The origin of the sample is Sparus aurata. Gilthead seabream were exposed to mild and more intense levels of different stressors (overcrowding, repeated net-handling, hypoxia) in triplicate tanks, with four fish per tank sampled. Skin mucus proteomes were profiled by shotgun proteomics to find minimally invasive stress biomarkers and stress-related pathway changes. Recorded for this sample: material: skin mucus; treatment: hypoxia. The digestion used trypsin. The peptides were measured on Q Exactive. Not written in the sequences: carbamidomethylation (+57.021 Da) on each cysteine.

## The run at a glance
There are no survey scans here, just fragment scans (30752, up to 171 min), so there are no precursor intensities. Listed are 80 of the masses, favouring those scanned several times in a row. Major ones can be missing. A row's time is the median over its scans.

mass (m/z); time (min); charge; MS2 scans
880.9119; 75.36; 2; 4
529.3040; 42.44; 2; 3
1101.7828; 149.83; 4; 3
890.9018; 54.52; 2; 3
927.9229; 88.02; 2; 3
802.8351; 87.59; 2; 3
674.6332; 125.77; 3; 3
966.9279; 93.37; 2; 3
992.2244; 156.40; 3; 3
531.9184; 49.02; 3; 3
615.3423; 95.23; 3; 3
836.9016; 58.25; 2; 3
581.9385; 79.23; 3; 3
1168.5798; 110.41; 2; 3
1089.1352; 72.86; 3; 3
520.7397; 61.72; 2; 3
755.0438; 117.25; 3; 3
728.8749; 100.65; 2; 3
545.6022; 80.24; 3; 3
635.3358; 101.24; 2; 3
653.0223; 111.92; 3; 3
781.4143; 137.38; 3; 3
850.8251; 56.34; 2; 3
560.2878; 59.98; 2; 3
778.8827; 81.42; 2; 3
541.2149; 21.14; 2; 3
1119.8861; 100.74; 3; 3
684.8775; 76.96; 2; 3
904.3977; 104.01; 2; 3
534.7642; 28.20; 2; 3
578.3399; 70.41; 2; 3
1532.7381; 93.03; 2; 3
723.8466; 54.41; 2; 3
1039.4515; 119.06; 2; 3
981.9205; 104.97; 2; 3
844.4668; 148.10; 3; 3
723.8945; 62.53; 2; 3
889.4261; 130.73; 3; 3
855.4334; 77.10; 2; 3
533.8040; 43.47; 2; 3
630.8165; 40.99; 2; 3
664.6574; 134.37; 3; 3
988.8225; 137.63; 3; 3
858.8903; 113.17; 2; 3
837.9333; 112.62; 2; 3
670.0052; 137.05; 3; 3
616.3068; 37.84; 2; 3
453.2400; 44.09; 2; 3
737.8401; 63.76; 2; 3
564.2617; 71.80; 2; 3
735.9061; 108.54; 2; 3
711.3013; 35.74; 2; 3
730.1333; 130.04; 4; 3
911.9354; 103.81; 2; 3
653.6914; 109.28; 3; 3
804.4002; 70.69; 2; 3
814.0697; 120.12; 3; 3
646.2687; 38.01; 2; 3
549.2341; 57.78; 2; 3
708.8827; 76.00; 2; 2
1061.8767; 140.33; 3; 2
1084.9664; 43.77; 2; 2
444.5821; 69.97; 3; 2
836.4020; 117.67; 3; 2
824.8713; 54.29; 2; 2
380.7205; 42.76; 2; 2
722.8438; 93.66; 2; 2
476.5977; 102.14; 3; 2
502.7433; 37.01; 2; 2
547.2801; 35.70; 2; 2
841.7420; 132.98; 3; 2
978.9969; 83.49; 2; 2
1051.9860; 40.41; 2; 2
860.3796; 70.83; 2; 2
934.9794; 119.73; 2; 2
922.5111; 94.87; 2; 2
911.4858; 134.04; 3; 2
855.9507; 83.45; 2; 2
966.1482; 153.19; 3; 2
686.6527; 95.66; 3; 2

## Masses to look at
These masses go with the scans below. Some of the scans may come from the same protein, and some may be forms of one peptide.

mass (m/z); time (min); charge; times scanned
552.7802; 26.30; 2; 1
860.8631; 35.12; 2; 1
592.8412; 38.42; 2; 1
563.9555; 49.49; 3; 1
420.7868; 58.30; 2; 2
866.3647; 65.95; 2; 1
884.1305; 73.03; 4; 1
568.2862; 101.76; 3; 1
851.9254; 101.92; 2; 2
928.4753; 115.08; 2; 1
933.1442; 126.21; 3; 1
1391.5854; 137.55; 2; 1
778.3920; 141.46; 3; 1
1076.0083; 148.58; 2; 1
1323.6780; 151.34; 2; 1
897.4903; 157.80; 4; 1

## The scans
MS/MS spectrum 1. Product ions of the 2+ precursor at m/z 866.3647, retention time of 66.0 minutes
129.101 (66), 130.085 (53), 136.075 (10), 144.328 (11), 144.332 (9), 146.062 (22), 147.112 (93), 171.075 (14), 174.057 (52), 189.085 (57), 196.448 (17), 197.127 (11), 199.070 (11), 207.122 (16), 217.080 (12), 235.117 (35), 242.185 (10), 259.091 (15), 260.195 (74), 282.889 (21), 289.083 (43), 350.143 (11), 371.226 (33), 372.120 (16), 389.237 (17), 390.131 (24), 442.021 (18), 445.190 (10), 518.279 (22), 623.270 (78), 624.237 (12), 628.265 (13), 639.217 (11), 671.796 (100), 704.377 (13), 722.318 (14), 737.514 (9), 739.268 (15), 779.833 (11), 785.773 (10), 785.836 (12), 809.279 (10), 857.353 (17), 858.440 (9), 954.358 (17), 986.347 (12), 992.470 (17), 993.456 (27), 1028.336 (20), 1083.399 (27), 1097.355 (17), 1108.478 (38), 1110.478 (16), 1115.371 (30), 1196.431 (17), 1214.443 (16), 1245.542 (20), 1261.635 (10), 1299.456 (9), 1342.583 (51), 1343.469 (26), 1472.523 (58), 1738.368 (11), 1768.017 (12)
Labelled peaks:
* 147.112 = y1
* 260.195 = y2
* 389.237 = y3
* 518.279 = y4
* 704.377 = y6
* 993.456 = y8
* 1108.478 = y9
* 1245.542 = y10
* 623.270 = y10^2
* 1342.583 = y11
* 671.796 = y11^2
* 722.318 = y12^2
* 779.833 = y13^2
* 174.057 = b1
* 289.083 = b2
* 390.131 = b3
* 624.237 = b5
* 739.268 = b6
* 1028.336 = b8
* 1115.371 = b9
* 1214.443 = b10
* 1343.469 = b11
* 1472.523 = b12
* 129.101 = y1-H2O
* 130.085 = y1-NH3
* 242.185 = y2-H2O
* 371.226 = y3-H2O
* 372.120 = b3-H2O
* 1097.355 = b9-H2O
* 1196.431 = b10-H2O
* 146.062 = a1
* 857.353 = precursor-H2O^2
* 189.085 = internal DT-CO
* 199.070 = internal DT-H2O
* 207.122 = internal PH-CO
* 217.080 = internal DT
* 235.117 = internal PH
* 259.091 = internal EE
* 350.143 = internal PHD
* 445.190 = internal ESVE
* 639.217 = internal PHDCE
Assignment: (ac)-MDTPHDCESVEEIK
Conf.: confident, 99%
Next best: nothing close
Source protein: IRG-type G domain-containing protein (LOC115585604, A0A671U8Q7)

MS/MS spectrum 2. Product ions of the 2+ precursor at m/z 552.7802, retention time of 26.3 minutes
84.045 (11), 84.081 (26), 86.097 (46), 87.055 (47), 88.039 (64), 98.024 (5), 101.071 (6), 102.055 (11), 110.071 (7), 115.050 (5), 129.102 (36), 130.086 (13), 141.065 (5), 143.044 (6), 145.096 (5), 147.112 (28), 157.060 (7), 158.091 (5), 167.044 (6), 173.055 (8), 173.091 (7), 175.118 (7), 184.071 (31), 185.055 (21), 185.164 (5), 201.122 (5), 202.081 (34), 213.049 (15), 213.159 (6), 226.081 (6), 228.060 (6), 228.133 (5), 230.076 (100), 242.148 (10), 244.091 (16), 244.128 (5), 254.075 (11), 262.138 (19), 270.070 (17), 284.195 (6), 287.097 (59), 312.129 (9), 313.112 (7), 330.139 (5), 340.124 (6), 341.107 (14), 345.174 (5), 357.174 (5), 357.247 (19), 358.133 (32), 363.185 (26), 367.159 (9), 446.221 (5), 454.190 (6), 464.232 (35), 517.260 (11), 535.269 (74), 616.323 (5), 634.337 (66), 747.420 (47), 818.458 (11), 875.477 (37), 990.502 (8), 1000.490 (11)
Labelled peaks:
* 147.112 = y1
* 262.138 = y2
* 363.185 = y3
* 464.232 = y4
* 535.269 = y5
* 634.337 = y6
* 747.420 = y7
* 818.458 = y8
* 875.477 = y9
* 990.502 = y10
* 230.076 = b2
* 287.097 = b3
* 358.133 = b4
* 129.102 = y1-H2O
* 130.086 = y1-NH3
* 244.128 = y2-H2O
* 345.174 = y3-H2O
* 446.221 = y4-H2O
* 517.260 = y5-H2O
* 616.323 = y6-H2O
* 213.049 = b2-NH3
* 270.070 = b3-NH3
* 340.124 = b4-H2O
* 341.107 = b4-NH3
* 454.190 = b5-NH3
* 87.055 = a1
* 202.081 = a2
* 330.139 = a4
* 145.096 = internal AT-CO
* 173.055 = internal DG
* 173.091 = internal AT
* 185.164 = internal LV-CO
* 213.159 = internal LV
* 242.148 = internal GAL
* 244.091 = internal DGA
* 284.195 = internal ALV
* 357.174 = internal DGAL
* 84.081 = imm K-NH3
* 86.097 = imm L/I
* 88.039 = imm D
Assignment: NDGALVATTDK
Conf.: confident, 99%
Next best: nothing close
Source protein: Fascin (FSCN1, A0A671WDE7)

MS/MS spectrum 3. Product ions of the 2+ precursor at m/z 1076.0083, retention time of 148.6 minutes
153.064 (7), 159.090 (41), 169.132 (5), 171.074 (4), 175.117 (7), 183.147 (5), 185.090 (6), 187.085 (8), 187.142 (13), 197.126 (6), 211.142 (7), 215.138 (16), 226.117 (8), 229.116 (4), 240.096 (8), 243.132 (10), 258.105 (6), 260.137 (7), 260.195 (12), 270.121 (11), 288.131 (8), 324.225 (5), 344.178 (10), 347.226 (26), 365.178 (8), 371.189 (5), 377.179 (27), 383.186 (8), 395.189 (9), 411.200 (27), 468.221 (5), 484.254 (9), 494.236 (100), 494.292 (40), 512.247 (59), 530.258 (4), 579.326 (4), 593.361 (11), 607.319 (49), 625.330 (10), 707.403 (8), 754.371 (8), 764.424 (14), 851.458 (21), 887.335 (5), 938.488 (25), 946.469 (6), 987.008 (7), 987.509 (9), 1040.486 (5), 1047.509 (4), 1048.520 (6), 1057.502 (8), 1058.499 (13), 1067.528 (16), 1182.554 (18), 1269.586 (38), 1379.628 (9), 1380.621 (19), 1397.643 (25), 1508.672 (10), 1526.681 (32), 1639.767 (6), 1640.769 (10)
Labelled peaks:
* 260.195 = y2
* 347.226 = y3
* 494.292 = y4
* 593.361 = y5
* 707.403 = y6
* 764.424 = y7
* 851.458 = y8
* 938.488 = y9
* 1067.528 = y10
* 1182.554 = y11
* 1269.586 = y12
* 1397.643 = y13
* 1526.681 = y14
* 1639.767 = y15
* 411.200 = b3
* 512.247 = b4
* 625.330 = b5
* 754.371 = b6
* 1379.628 = y13-H2O
* 1380.621 = y13-NH3
* 1508.672 = y14-H2O
* 494.236 = b4-H2O
* 607.319 = b5-H2O
* 197.126 = a2
* 484.254 = a4
* 187.142 = internal TL-CO
* 215.138 = internal TL
* 240.096 = internal EQ-H2O
* 243.132 = internal LE
* 258.105 = internal EQ
* 260.137 = internal WT-CO
* 270.121 = internal WT-H2O
* 288.131 = internal WT
* 344.178 = internal TLE
* 371.189 = internal LEQ
* 530.258 = internal WTLE
* 159.090 = imm W
* 1640.769 = y15 isotope
Assignment: (pyro)-QIWTLEQSDESSGNVFSLK
Conf.: fairly confident, 90%
Next best: nothing close
Source protein: Fascin (FSCN1, A0A671WDE7)

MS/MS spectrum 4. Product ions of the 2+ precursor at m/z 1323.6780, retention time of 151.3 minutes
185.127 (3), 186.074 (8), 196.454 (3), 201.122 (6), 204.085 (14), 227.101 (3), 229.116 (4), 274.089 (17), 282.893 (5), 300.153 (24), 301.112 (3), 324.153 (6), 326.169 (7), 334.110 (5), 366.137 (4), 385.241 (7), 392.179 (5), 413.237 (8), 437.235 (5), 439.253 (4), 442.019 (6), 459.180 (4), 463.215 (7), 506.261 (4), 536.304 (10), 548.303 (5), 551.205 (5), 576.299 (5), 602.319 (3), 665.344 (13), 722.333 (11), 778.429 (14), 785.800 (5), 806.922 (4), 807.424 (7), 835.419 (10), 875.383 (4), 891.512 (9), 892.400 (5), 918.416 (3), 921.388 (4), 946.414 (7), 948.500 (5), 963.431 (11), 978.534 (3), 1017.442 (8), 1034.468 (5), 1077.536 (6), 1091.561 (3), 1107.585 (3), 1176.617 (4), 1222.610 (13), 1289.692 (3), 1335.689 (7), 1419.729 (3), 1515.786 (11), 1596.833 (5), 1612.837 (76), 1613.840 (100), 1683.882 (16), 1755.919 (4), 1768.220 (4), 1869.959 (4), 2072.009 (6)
Labelled peaks:
* 506.261 = y4
* 722.333 = y6
* 835.419 = y7
* 948.500 = y8
* 1077.536 = y9
* 1176.617 = y10
* 1289.692 = y11
* 1515.786 = y13
* 1612.837 = y14
* 806.922 = y14^2
* 1683.882 = y15
* 185.127 = b2
* 300.153 = b3
* 413.237 = b4
* 576.299 = b5
* 892.400 = b8
* 963.431 = b9
* 1034.468 = b10
* 946.414 = b9-NH3
* 1017.442 = b10-NH3
* 385.241 = a4
* 548.303 = a5
* 201.122 = internal LS
* 227.101 = internal PE
* 229.116 = internal LD
* 301.112 = internal DNA
* 324.153 = internal PPE
* 392.179 = internal DLY
* 437.235 = internal PPEL
* 439.253 = internal PELV
* 536.304 = internal PPELV
* 665.344 = internal PPELVE
* 807.424 = y14^2 isotope
* 1613.840 = y14 isotope
Assignment: ALDLYSDNAAPPELVEILSEDIMK
Conf.: fairly confident, 90%
Next best: nothing close
Source protein: Protein disulfide-isomerase A6 (PDIA6, A0A671WDS1)

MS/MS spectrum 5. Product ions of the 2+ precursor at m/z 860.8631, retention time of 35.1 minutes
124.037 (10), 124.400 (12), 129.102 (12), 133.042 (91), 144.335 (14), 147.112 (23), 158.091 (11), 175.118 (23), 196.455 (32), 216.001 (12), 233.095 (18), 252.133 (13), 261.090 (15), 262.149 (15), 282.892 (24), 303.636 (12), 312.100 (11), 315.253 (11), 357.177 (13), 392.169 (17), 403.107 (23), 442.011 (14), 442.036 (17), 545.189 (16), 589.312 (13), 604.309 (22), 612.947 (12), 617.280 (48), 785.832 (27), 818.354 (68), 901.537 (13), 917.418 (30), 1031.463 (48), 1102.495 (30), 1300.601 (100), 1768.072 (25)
Labelled peaks:
* 175.118 = y1
* 392.169 = y3
* 617.280 = y5
* 818.354 = y7
* 917.418 = y8
* 1031.463 = y9
* 1102.495 = y10
* 1300.601 = y12
* 261.090 = b2
* 158.091 = y1-NH3
* 403.107 = b3-H2O
* 233.095 = a2
* 133.042 = imm C(cam)
Assignment: EMCPTANVSNPQGCR
Conf.: confident, 99%
Next best: nothing close
Source protein: Interferon regulatory factor 6 (IRF6, A0A671TSN8)

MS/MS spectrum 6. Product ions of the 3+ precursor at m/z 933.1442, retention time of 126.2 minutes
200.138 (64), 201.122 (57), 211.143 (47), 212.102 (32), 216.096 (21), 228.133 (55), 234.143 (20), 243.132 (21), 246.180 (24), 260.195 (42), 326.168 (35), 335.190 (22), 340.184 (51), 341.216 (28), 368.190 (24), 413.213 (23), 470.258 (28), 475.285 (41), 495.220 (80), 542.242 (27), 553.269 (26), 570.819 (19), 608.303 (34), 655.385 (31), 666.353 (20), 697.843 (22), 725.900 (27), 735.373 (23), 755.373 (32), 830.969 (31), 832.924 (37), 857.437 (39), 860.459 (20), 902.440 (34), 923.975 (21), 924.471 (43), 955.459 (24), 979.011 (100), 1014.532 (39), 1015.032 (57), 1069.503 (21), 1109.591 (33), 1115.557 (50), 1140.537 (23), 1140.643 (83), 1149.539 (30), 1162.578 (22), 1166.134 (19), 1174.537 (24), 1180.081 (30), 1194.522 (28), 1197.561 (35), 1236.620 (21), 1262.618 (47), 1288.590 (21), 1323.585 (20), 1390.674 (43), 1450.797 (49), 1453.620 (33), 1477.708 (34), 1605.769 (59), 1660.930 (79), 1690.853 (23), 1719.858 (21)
Labelled peaks:
* 246.180 = y2
* 979.011 = y17^2
* 1014.532 = y18^2
* 1115.557 = y20^2
* 1180.081 = y21^2
* 1236.620 = y22^2
* 326.168 = b3
* 201.122 = a2
* 1015.032 = y18^2 isotope
Assignment: DLPLESDAPSSPVIYPRDEVELEVK
Conf.: fairly confident, 90%
Next best: nothing close
Source protein: HLA class II histocompatibility antigen, DP alpha 1 chain-like (LOC115577694, A0A671TW68)

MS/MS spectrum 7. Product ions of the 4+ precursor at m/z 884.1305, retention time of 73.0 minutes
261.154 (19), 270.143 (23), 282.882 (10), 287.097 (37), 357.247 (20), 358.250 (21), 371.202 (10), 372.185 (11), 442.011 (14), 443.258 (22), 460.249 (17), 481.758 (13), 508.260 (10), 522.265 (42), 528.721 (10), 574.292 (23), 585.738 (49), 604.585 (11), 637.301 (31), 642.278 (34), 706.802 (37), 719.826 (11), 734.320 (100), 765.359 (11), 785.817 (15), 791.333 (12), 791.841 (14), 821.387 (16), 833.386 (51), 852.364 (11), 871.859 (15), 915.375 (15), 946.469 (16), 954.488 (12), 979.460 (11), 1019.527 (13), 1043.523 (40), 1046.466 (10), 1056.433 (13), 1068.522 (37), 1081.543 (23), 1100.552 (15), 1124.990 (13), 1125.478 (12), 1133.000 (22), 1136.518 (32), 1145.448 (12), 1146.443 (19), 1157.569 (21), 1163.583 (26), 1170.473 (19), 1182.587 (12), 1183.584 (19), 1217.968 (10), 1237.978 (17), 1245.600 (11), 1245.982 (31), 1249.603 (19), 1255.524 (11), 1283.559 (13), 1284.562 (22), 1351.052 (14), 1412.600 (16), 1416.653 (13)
Labelled peaks:
* 261.154 = y2
* 460.249 = y4
* 574.292 = y5
* 734.320 = y6
* 833.386 = y7
* 946.469 = y8
* 1043.523 = y9
* 522.265 = y9^2
* 1100.552 = y10
* 1157.569 = y11
* 1416.653 = y14
* 371.202 = b3
* 508.260 = b4
* 637.301 = b5
* 1056.433 = b9
* 528.721 = b9^2
* 1170.473 = b10
* 585.738 = b10^2
* 1283.559 = b11
* 642.278 = b11^2
* 1412.600 = b12
* 706.802 = b12^2
* 871.859 = b16^2
* 915.375 = b17^2
* 1145.448 = b21^2
* 1245.982 = b24^2
* 1351.052 = b26^2
* 372.185 = y3-NH3
Assignment: VRDHEMCAGNIEGGTDSCQGDSGGPLVCNAQNK
Conf.: confident, 99%
Next best: nothing close
Source protein: Plasminogen (PLG, A0A671V3J7)

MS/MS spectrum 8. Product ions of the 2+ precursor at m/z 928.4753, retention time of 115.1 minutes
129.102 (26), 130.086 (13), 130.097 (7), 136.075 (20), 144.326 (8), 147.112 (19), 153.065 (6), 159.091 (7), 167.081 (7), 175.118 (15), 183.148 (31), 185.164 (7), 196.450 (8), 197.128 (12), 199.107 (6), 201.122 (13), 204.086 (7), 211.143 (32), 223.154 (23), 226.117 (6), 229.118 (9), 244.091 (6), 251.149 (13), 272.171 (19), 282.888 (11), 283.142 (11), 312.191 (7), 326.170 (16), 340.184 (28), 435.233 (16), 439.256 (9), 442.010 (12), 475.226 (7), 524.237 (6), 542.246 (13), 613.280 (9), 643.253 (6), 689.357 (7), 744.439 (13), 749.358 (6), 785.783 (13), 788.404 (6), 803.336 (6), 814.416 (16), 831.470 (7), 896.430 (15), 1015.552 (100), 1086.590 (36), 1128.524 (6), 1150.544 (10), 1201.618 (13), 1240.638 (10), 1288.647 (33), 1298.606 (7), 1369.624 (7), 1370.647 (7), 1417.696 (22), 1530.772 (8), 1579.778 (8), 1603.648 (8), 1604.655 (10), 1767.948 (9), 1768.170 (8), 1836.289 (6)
Labelled peaks:
* 175.118 = y1
* 272.171 = y2
* 435.233 = y3
* 744.439 = y6
* 831.470 = y7
* 1015.552 = y9
* 1086.590 = y10
* 1201.618 = y11
* 1288.647 = y12
* 1417.696 = y13
* 1530.772 = y14
* 814.416 = y15^2
* 229.118 = b2
* 326.170 = b3
* 439.256 = b4
* 201.122 = a2
* 183.148 = internal LP-CO
* 197.128 = internal PV
* 211.143 = internal LP
* 340.184 = internal PLE
* 542.246 = internal PLESD
* 613.280 = internal PLESDA
* 136.075 = imm Y
Assignment: DLPLESDAPSSPVIYPR
Conf.: confident, 99%
Next best: nothing close
Source protein: HLA class II histocompatibility antigen, DP alpha 1 chain-like (LOC115577694, A0A671TW68)

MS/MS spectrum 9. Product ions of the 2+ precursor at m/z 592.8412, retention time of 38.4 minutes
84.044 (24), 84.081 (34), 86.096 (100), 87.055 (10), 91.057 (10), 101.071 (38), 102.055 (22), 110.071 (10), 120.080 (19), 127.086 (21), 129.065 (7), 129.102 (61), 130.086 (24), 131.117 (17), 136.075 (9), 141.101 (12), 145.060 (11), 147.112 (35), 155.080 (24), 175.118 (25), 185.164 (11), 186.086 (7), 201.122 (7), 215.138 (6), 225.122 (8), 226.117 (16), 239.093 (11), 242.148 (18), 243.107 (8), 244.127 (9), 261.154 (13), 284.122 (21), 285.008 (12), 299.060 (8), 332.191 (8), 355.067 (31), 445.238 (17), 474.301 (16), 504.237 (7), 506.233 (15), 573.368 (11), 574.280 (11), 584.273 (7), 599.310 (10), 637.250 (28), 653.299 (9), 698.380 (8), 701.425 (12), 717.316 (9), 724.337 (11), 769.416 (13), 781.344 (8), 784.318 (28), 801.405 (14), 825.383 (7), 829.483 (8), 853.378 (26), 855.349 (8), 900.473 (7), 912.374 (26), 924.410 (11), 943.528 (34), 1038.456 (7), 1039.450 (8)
Labelled peaks:
* 175.118 = y1
* 474.301 = y4
* 573.368 = y5
* 701.425 = y6
* 829.483 = y7
* 943.528 = y8
* 242.148 = b2
* 225.122 = b2-NH3
* 84.044 = imm Q-NH3
* 86.096 = imm L/I
* 87.055 = imm N
* 101.071 = imm Q
Assignment: IQNQQVSVLR
Conf.: confident, 99%
Next best: nothing close
Source protein: Rho-associated protein kinase 2 (ROCK2, A0A671WEK3)

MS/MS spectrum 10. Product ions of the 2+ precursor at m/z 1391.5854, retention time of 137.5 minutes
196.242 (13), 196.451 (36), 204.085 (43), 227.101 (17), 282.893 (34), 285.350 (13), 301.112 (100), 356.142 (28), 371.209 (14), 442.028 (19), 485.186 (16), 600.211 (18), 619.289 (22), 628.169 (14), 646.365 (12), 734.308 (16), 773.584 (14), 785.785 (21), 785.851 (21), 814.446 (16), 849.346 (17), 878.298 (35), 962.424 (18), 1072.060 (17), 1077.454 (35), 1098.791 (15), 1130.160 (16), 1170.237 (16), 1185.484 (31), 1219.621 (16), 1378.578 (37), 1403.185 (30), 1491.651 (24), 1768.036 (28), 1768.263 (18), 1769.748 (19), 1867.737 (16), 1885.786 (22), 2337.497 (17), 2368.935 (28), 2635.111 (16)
Labelled peaks:
* 619.289 = y5
* 734.308 = y6
* 849.346 = y7
* 962.424 = y8
* 1077.454 = y9
* 1378.578 = y12
* 1491.651 = y13
* 1769.748 = y15
* 2368.935 = y20
* 301.112 = b3
* 1867.737 = y16-NH3
* 356.142 = internal PEE
* 485.186 = internal PEEE
* 600.211 = internal PEEED
Assignment: DGQLPEEEDYDLSDVDLDDDLEKD
Conf.: fairly confident, 90%
Next best: nothing close
Source protein: Protein disulfide-isomerase A6 (PDIA6, A0A671WDS1)

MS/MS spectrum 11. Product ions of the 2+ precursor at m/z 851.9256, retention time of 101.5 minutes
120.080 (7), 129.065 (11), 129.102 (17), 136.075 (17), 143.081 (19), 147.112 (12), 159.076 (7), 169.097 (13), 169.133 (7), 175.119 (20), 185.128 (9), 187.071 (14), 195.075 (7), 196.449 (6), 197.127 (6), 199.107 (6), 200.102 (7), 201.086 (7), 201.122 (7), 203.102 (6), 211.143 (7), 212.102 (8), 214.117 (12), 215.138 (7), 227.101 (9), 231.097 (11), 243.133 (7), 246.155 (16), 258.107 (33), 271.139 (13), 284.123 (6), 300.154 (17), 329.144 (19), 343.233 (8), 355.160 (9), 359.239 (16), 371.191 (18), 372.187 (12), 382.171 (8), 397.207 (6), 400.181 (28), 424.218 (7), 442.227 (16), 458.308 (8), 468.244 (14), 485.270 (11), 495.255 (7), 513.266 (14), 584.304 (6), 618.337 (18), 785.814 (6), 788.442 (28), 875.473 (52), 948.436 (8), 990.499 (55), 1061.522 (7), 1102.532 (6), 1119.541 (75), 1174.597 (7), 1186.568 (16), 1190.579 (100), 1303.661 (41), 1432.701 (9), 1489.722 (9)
Labelled peaks:
* 175.119 = y1
* 246.155 = y2
* 359.239 = y3
* 458.308 = y4
* 618.337 = y5
* 788.442 = y7
* 875.473 = y8
* 990.499 = y9
* 1119.541 = y10
* 1190.579 = y11
* 1303.661 = y12
* 1432.701 = y13
* 1489.722 = y14
* 143.081 = b2
* 214.117 = b3
* 271.139 = b4
* 400.181 = b5
* 513.266 = b6
* 584.304 = b7
* 382.171 = b5-H2O
* 495.255 = b6-H2O
* 372.187 = a5
* 485.270 = a6
* 129.065 = internal AG
* 159.076 = internal GE-CO
* 185.128 = internal LA
* 187.071 = internal GE
* 200.102 = internal AAG
* 201.086 = internal AE
* 215.138 = internal EL-CO
* 243.133 = internal EL
* 258.107 = internal AGE
* 300.154 = internal GEL
* 329.144 = internal AAGE
* 371.191 = internal AGEL
Assignment: AAAGELAEDSGLCVLAR
Conf.: confident, 99%
Next best: nothing close
Source protein: EF-hand domain family, member D2 (EFHD2, A0A671TVG7)

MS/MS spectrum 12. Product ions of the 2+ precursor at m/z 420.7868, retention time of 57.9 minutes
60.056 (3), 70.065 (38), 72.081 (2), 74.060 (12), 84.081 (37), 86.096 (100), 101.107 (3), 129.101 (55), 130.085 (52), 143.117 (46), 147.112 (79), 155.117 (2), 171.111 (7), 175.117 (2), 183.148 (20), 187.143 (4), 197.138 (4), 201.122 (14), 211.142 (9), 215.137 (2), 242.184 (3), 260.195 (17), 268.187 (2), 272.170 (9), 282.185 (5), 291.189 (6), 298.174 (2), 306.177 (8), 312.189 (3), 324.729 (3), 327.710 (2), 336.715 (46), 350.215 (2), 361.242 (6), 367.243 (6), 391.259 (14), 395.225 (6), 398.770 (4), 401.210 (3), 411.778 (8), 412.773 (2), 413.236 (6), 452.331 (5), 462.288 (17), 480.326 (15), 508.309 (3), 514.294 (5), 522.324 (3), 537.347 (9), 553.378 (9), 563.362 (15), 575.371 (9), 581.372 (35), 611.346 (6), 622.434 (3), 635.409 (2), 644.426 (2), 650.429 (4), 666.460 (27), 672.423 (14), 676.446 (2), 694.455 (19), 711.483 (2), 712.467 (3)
Labelled peaks: no assignments
Assignment: unidentified

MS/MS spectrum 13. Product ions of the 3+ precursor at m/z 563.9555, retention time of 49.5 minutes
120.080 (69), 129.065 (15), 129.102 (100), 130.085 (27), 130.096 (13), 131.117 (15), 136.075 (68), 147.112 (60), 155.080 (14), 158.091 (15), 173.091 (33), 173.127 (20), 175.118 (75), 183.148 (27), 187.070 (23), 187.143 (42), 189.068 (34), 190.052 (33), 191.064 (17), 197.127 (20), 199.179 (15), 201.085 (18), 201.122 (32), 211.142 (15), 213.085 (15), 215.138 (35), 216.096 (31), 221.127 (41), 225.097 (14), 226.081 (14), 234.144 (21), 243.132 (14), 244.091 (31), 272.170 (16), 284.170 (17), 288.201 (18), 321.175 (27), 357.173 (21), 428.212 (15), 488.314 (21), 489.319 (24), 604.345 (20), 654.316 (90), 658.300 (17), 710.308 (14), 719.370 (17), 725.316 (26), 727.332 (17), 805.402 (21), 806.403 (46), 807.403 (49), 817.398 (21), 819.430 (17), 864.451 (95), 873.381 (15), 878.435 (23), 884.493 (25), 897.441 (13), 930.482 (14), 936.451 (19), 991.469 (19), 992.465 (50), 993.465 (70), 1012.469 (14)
Labelled peaks:
* 147.112 = y1
* 284.170 = y2
* 654.316 = y6
* 864.451 = y8
* 244.091 = b2
* 357.173 = b3
* 428.212 = b4
* 727.332 = b7
* 129.102 = y1-H2O
* 130.085 = y1-NH3
* 226.081 = b2-H2O
* 710.308 = b7-NH3
* 216.096 = a2
Assignment: NELAANNVPLPSGEHK
Conf.: confident, 99%
Next best: nothing close
Source protein: Thymopoietin b (TMPO, A0A671VAU6)

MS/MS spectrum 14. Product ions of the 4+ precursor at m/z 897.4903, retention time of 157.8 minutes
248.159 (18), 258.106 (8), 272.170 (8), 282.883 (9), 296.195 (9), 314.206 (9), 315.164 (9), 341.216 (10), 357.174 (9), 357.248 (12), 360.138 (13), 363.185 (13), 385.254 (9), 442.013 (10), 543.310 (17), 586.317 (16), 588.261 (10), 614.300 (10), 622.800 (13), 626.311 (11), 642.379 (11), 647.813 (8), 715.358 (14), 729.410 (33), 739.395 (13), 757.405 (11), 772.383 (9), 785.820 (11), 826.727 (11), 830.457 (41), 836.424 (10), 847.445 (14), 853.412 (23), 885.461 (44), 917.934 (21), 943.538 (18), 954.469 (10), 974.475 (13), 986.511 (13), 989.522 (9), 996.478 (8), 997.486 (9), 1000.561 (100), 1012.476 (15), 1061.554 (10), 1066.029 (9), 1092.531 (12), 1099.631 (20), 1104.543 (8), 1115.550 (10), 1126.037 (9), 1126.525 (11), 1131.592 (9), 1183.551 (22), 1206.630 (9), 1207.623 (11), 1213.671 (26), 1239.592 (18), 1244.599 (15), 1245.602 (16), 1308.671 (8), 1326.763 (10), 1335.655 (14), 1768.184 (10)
Labelled peaks:
* 357.248 = y3
* 543.310 = y5
* 642.379 = y6
* 729.410 = y7
* 830.457 = y8
* 943.538 = y9
* 1000.561 = y10
* 1099.631 = y11
* 1213.671 = y12
* 1326.763 = y13
* 586.317 = b6
* 715.358 = b7
* 772.383 = b8
* 885.461 = b9
* 986.511 = b10
* 1115.550 = b11
* 1244.599 = b12
* 622.800 = b12^2
* 853.412 = b16^2
* 917.934 = b17^2
* 974.475 = b18^2
* 296.195 = internal LLS-H2O
* 314.206 = internal LLS
* 315.164 = internal EGK
* 341.216 = internal LIN
* 357.174 = internal NLE
* 360.138 = internal TEE
* 1245.602 = b12 isotope
Assignment: TGEGKIEGITEEFSNLELLSLINVGLTSVADIPK
Conf.: fairly confident, 90%
Next best: nothing close
Source protein: Acidic leucine-rich nuclear phosphoprotein 32 family member (LOC115590221, A0A671UQS4)

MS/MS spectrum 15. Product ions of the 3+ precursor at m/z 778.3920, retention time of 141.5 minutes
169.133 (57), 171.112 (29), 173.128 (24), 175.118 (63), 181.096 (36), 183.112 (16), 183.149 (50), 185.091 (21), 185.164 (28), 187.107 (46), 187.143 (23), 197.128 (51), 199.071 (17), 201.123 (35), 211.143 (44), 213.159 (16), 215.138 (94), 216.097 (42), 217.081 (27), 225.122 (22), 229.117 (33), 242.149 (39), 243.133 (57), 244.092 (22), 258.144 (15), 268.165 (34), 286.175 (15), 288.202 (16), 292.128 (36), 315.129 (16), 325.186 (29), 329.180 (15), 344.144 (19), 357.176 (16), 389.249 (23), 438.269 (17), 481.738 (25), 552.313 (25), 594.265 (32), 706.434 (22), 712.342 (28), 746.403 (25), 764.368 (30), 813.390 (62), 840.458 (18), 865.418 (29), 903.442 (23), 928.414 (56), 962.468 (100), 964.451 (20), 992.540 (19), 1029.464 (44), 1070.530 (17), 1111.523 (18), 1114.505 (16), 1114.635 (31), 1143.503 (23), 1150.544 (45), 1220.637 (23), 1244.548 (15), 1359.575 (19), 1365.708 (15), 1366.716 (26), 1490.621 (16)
Labelled peaks:
* 175.118 = y1
* 594.265 = y5
* 764.368 = y7
* 865.418 = y8
* 962.468 = y9
* 481.738 = y9^2
* 1150.544 = y11
* 187.107 = b2
* 286.175 = b3
* 1070.530 = b10
* 268.165 = b3-H2O
* 258.144 = internal GIS
* 315.129 = internal ANE
* 329.180 = internal GISA
* 344.144 = internal VED
* 357.176 = internal NEI
Assignment: SVVEDILANEISTPTGISATCR
Conf.: fairly confident, 90%
Next best: nothing close
Source protein: Thymopoietin b (TMPO, A0A671VAU6)

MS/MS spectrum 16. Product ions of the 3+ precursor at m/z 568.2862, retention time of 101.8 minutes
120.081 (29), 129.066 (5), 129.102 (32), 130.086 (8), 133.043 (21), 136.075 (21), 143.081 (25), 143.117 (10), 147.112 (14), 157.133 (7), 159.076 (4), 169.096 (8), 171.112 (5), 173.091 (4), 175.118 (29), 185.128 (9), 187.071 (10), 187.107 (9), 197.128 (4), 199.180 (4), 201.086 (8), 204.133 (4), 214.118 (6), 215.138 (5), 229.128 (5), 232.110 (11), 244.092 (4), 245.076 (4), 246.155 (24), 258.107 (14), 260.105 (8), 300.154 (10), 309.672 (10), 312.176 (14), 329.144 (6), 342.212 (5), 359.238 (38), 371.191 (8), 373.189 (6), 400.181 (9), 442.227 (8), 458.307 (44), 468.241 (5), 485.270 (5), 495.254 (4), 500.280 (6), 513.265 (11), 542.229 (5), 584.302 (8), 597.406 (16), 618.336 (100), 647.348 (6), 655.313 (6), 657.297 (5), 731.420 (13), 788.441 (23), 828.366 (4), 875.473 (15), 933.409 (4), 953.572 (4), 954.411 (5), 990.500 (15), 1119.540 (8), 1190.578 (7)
Same neutral mass as scan 11, at another charge and at about the same time. Shared peaks include that scan's y3, y4, y5, y7, y8, y9, y10 and y11.
Labelled peaks:
* 175.118 = y1
* 246.155 = y2
* 359.238 = y3
* 458.307 = y4
* 618.336 = y5
* 309.672 = y5^2
* 731.420 = y6
* 788.441 = y7
* 875.473 = y8
* 990.500 = y9
* 1119.540 = y10
* 1190.578 = y11
* 143.081 = b2
* 214.118 = b3
* 400.181 = b5
* 513.265 = b6
* 584.302 = b7
* 828.366 = b9
* 229.128 = y2-NH3
* 342.212 = y3-NH3
* 495.254 = b6-H2O
* 954.411 = b11-H2O
* 485.270 = a6
* 129.066 = internal AG
* 143.117 = internal GL-CO
* 157.133 = internal LA-CO
* 159.076 = internal GE-CO
* 171.112 = internal GL
* 173.091 = internal AE-CO
* 185.128 = internal LA
* 187.071 = internal GE
* 201.086 = internal AE
* 232.110 = internal CV-CO
* 245.076 = internal ED
* 258.107 = internal AGE
* 260.105 = internal CV
* 300.154 = internal GEL
* 329.144 = internal AAGE
* 371.191 = internal AGEL
* 373.189 = internal LCV
* 133.043 = imm C(cam)
Assignment: AAAGELAEDSGLCVLAR
Conf.: confident, 99%
Next best: nothing close
Source protein: EF-hand domain family, member D2 (EFHD2, A0A671TVG7)

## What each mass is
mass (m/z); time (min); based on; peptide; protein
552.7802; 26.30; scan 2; NDGALVATTDK; FSCN1
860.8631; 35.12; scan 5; EMCPTANVSNPQGCR; IRF6
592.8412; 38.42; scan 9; IQNQQVSVLR; ROCK2
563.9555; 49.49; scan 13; NELAANNVPLPSGEHK; TMPO
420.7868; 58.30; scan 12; unlabelled; -
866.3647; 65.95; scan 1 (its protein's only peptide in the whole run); (ac)-MDTPHDCESVEEIK; IRG-type G domain-containing protein (A0A671U8Q7) (rests on one peptide)
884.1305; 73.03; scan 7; VRDHEMCAGNIEGGTDSCQGDSGGPLVCNAQNK; PLG
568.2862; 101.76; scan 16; AAAGELAEDSGLCVLAR; EFHD2
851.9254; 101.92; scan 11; AAAGELAEDSGLCVLAR; EFHD2
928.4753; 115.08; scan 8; DLPLESDAPSSPVIYPR; HLA class II histocompatibility antigen, DP alpha 1 chain-like (A0A671TW68)
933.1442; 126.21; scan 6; DLPLESDAPSSPVIYPRDEVELEVK; HLA class II histocompatibility antigen, DP alpha 1 chain-like (A0A671TW68)
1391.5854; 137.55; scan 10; DGQLPEEEDYDLSDVDLDDDLEKD; PDIA6
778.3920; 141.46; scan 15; SVVEDILANEISTPTGISATCR; TMPO
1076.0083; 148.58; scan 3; (pyro)-QIWTLEQSDESSGNVFSLK; FSCN1
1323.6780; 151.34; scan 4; ALDLYSDNAAPPELVEILSEDIMK; PDIA6
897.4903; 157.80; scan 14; TGEGKIEGITEEFSNLELLSLINVGLTSVADIPK; Acidic leucine-rich nuclear phosphoprotein 32 family member (A0A671UQS4)

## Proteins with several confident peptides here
- Scans 2 and 3: 2 peptides of Fascin (FSCN1, A0A671WDE7). These scans cover residues 48-66 and 200-210 of its 497 residues.
- Scans 4 and 10: 2 peptides of Protein disulfide-isomerase A6 (PDIA6, A0A671WDS1). These scans cover residues 270-293 and 421-444 of its 446 residues.
- Scans 6 and 8: 2 peptides of HLA class II histocompatibility antigen, DP alpha 1 chain-like (LOC115577694, A0A671TW68). These scans cover residues 105-129 of its 245 residues.
- Scans 13 and 15: 2 peptides of Thymopoietin b (TMPO, A0A671VAU6). These scans cover residues 18-33 and 223-244 of its 370 residues.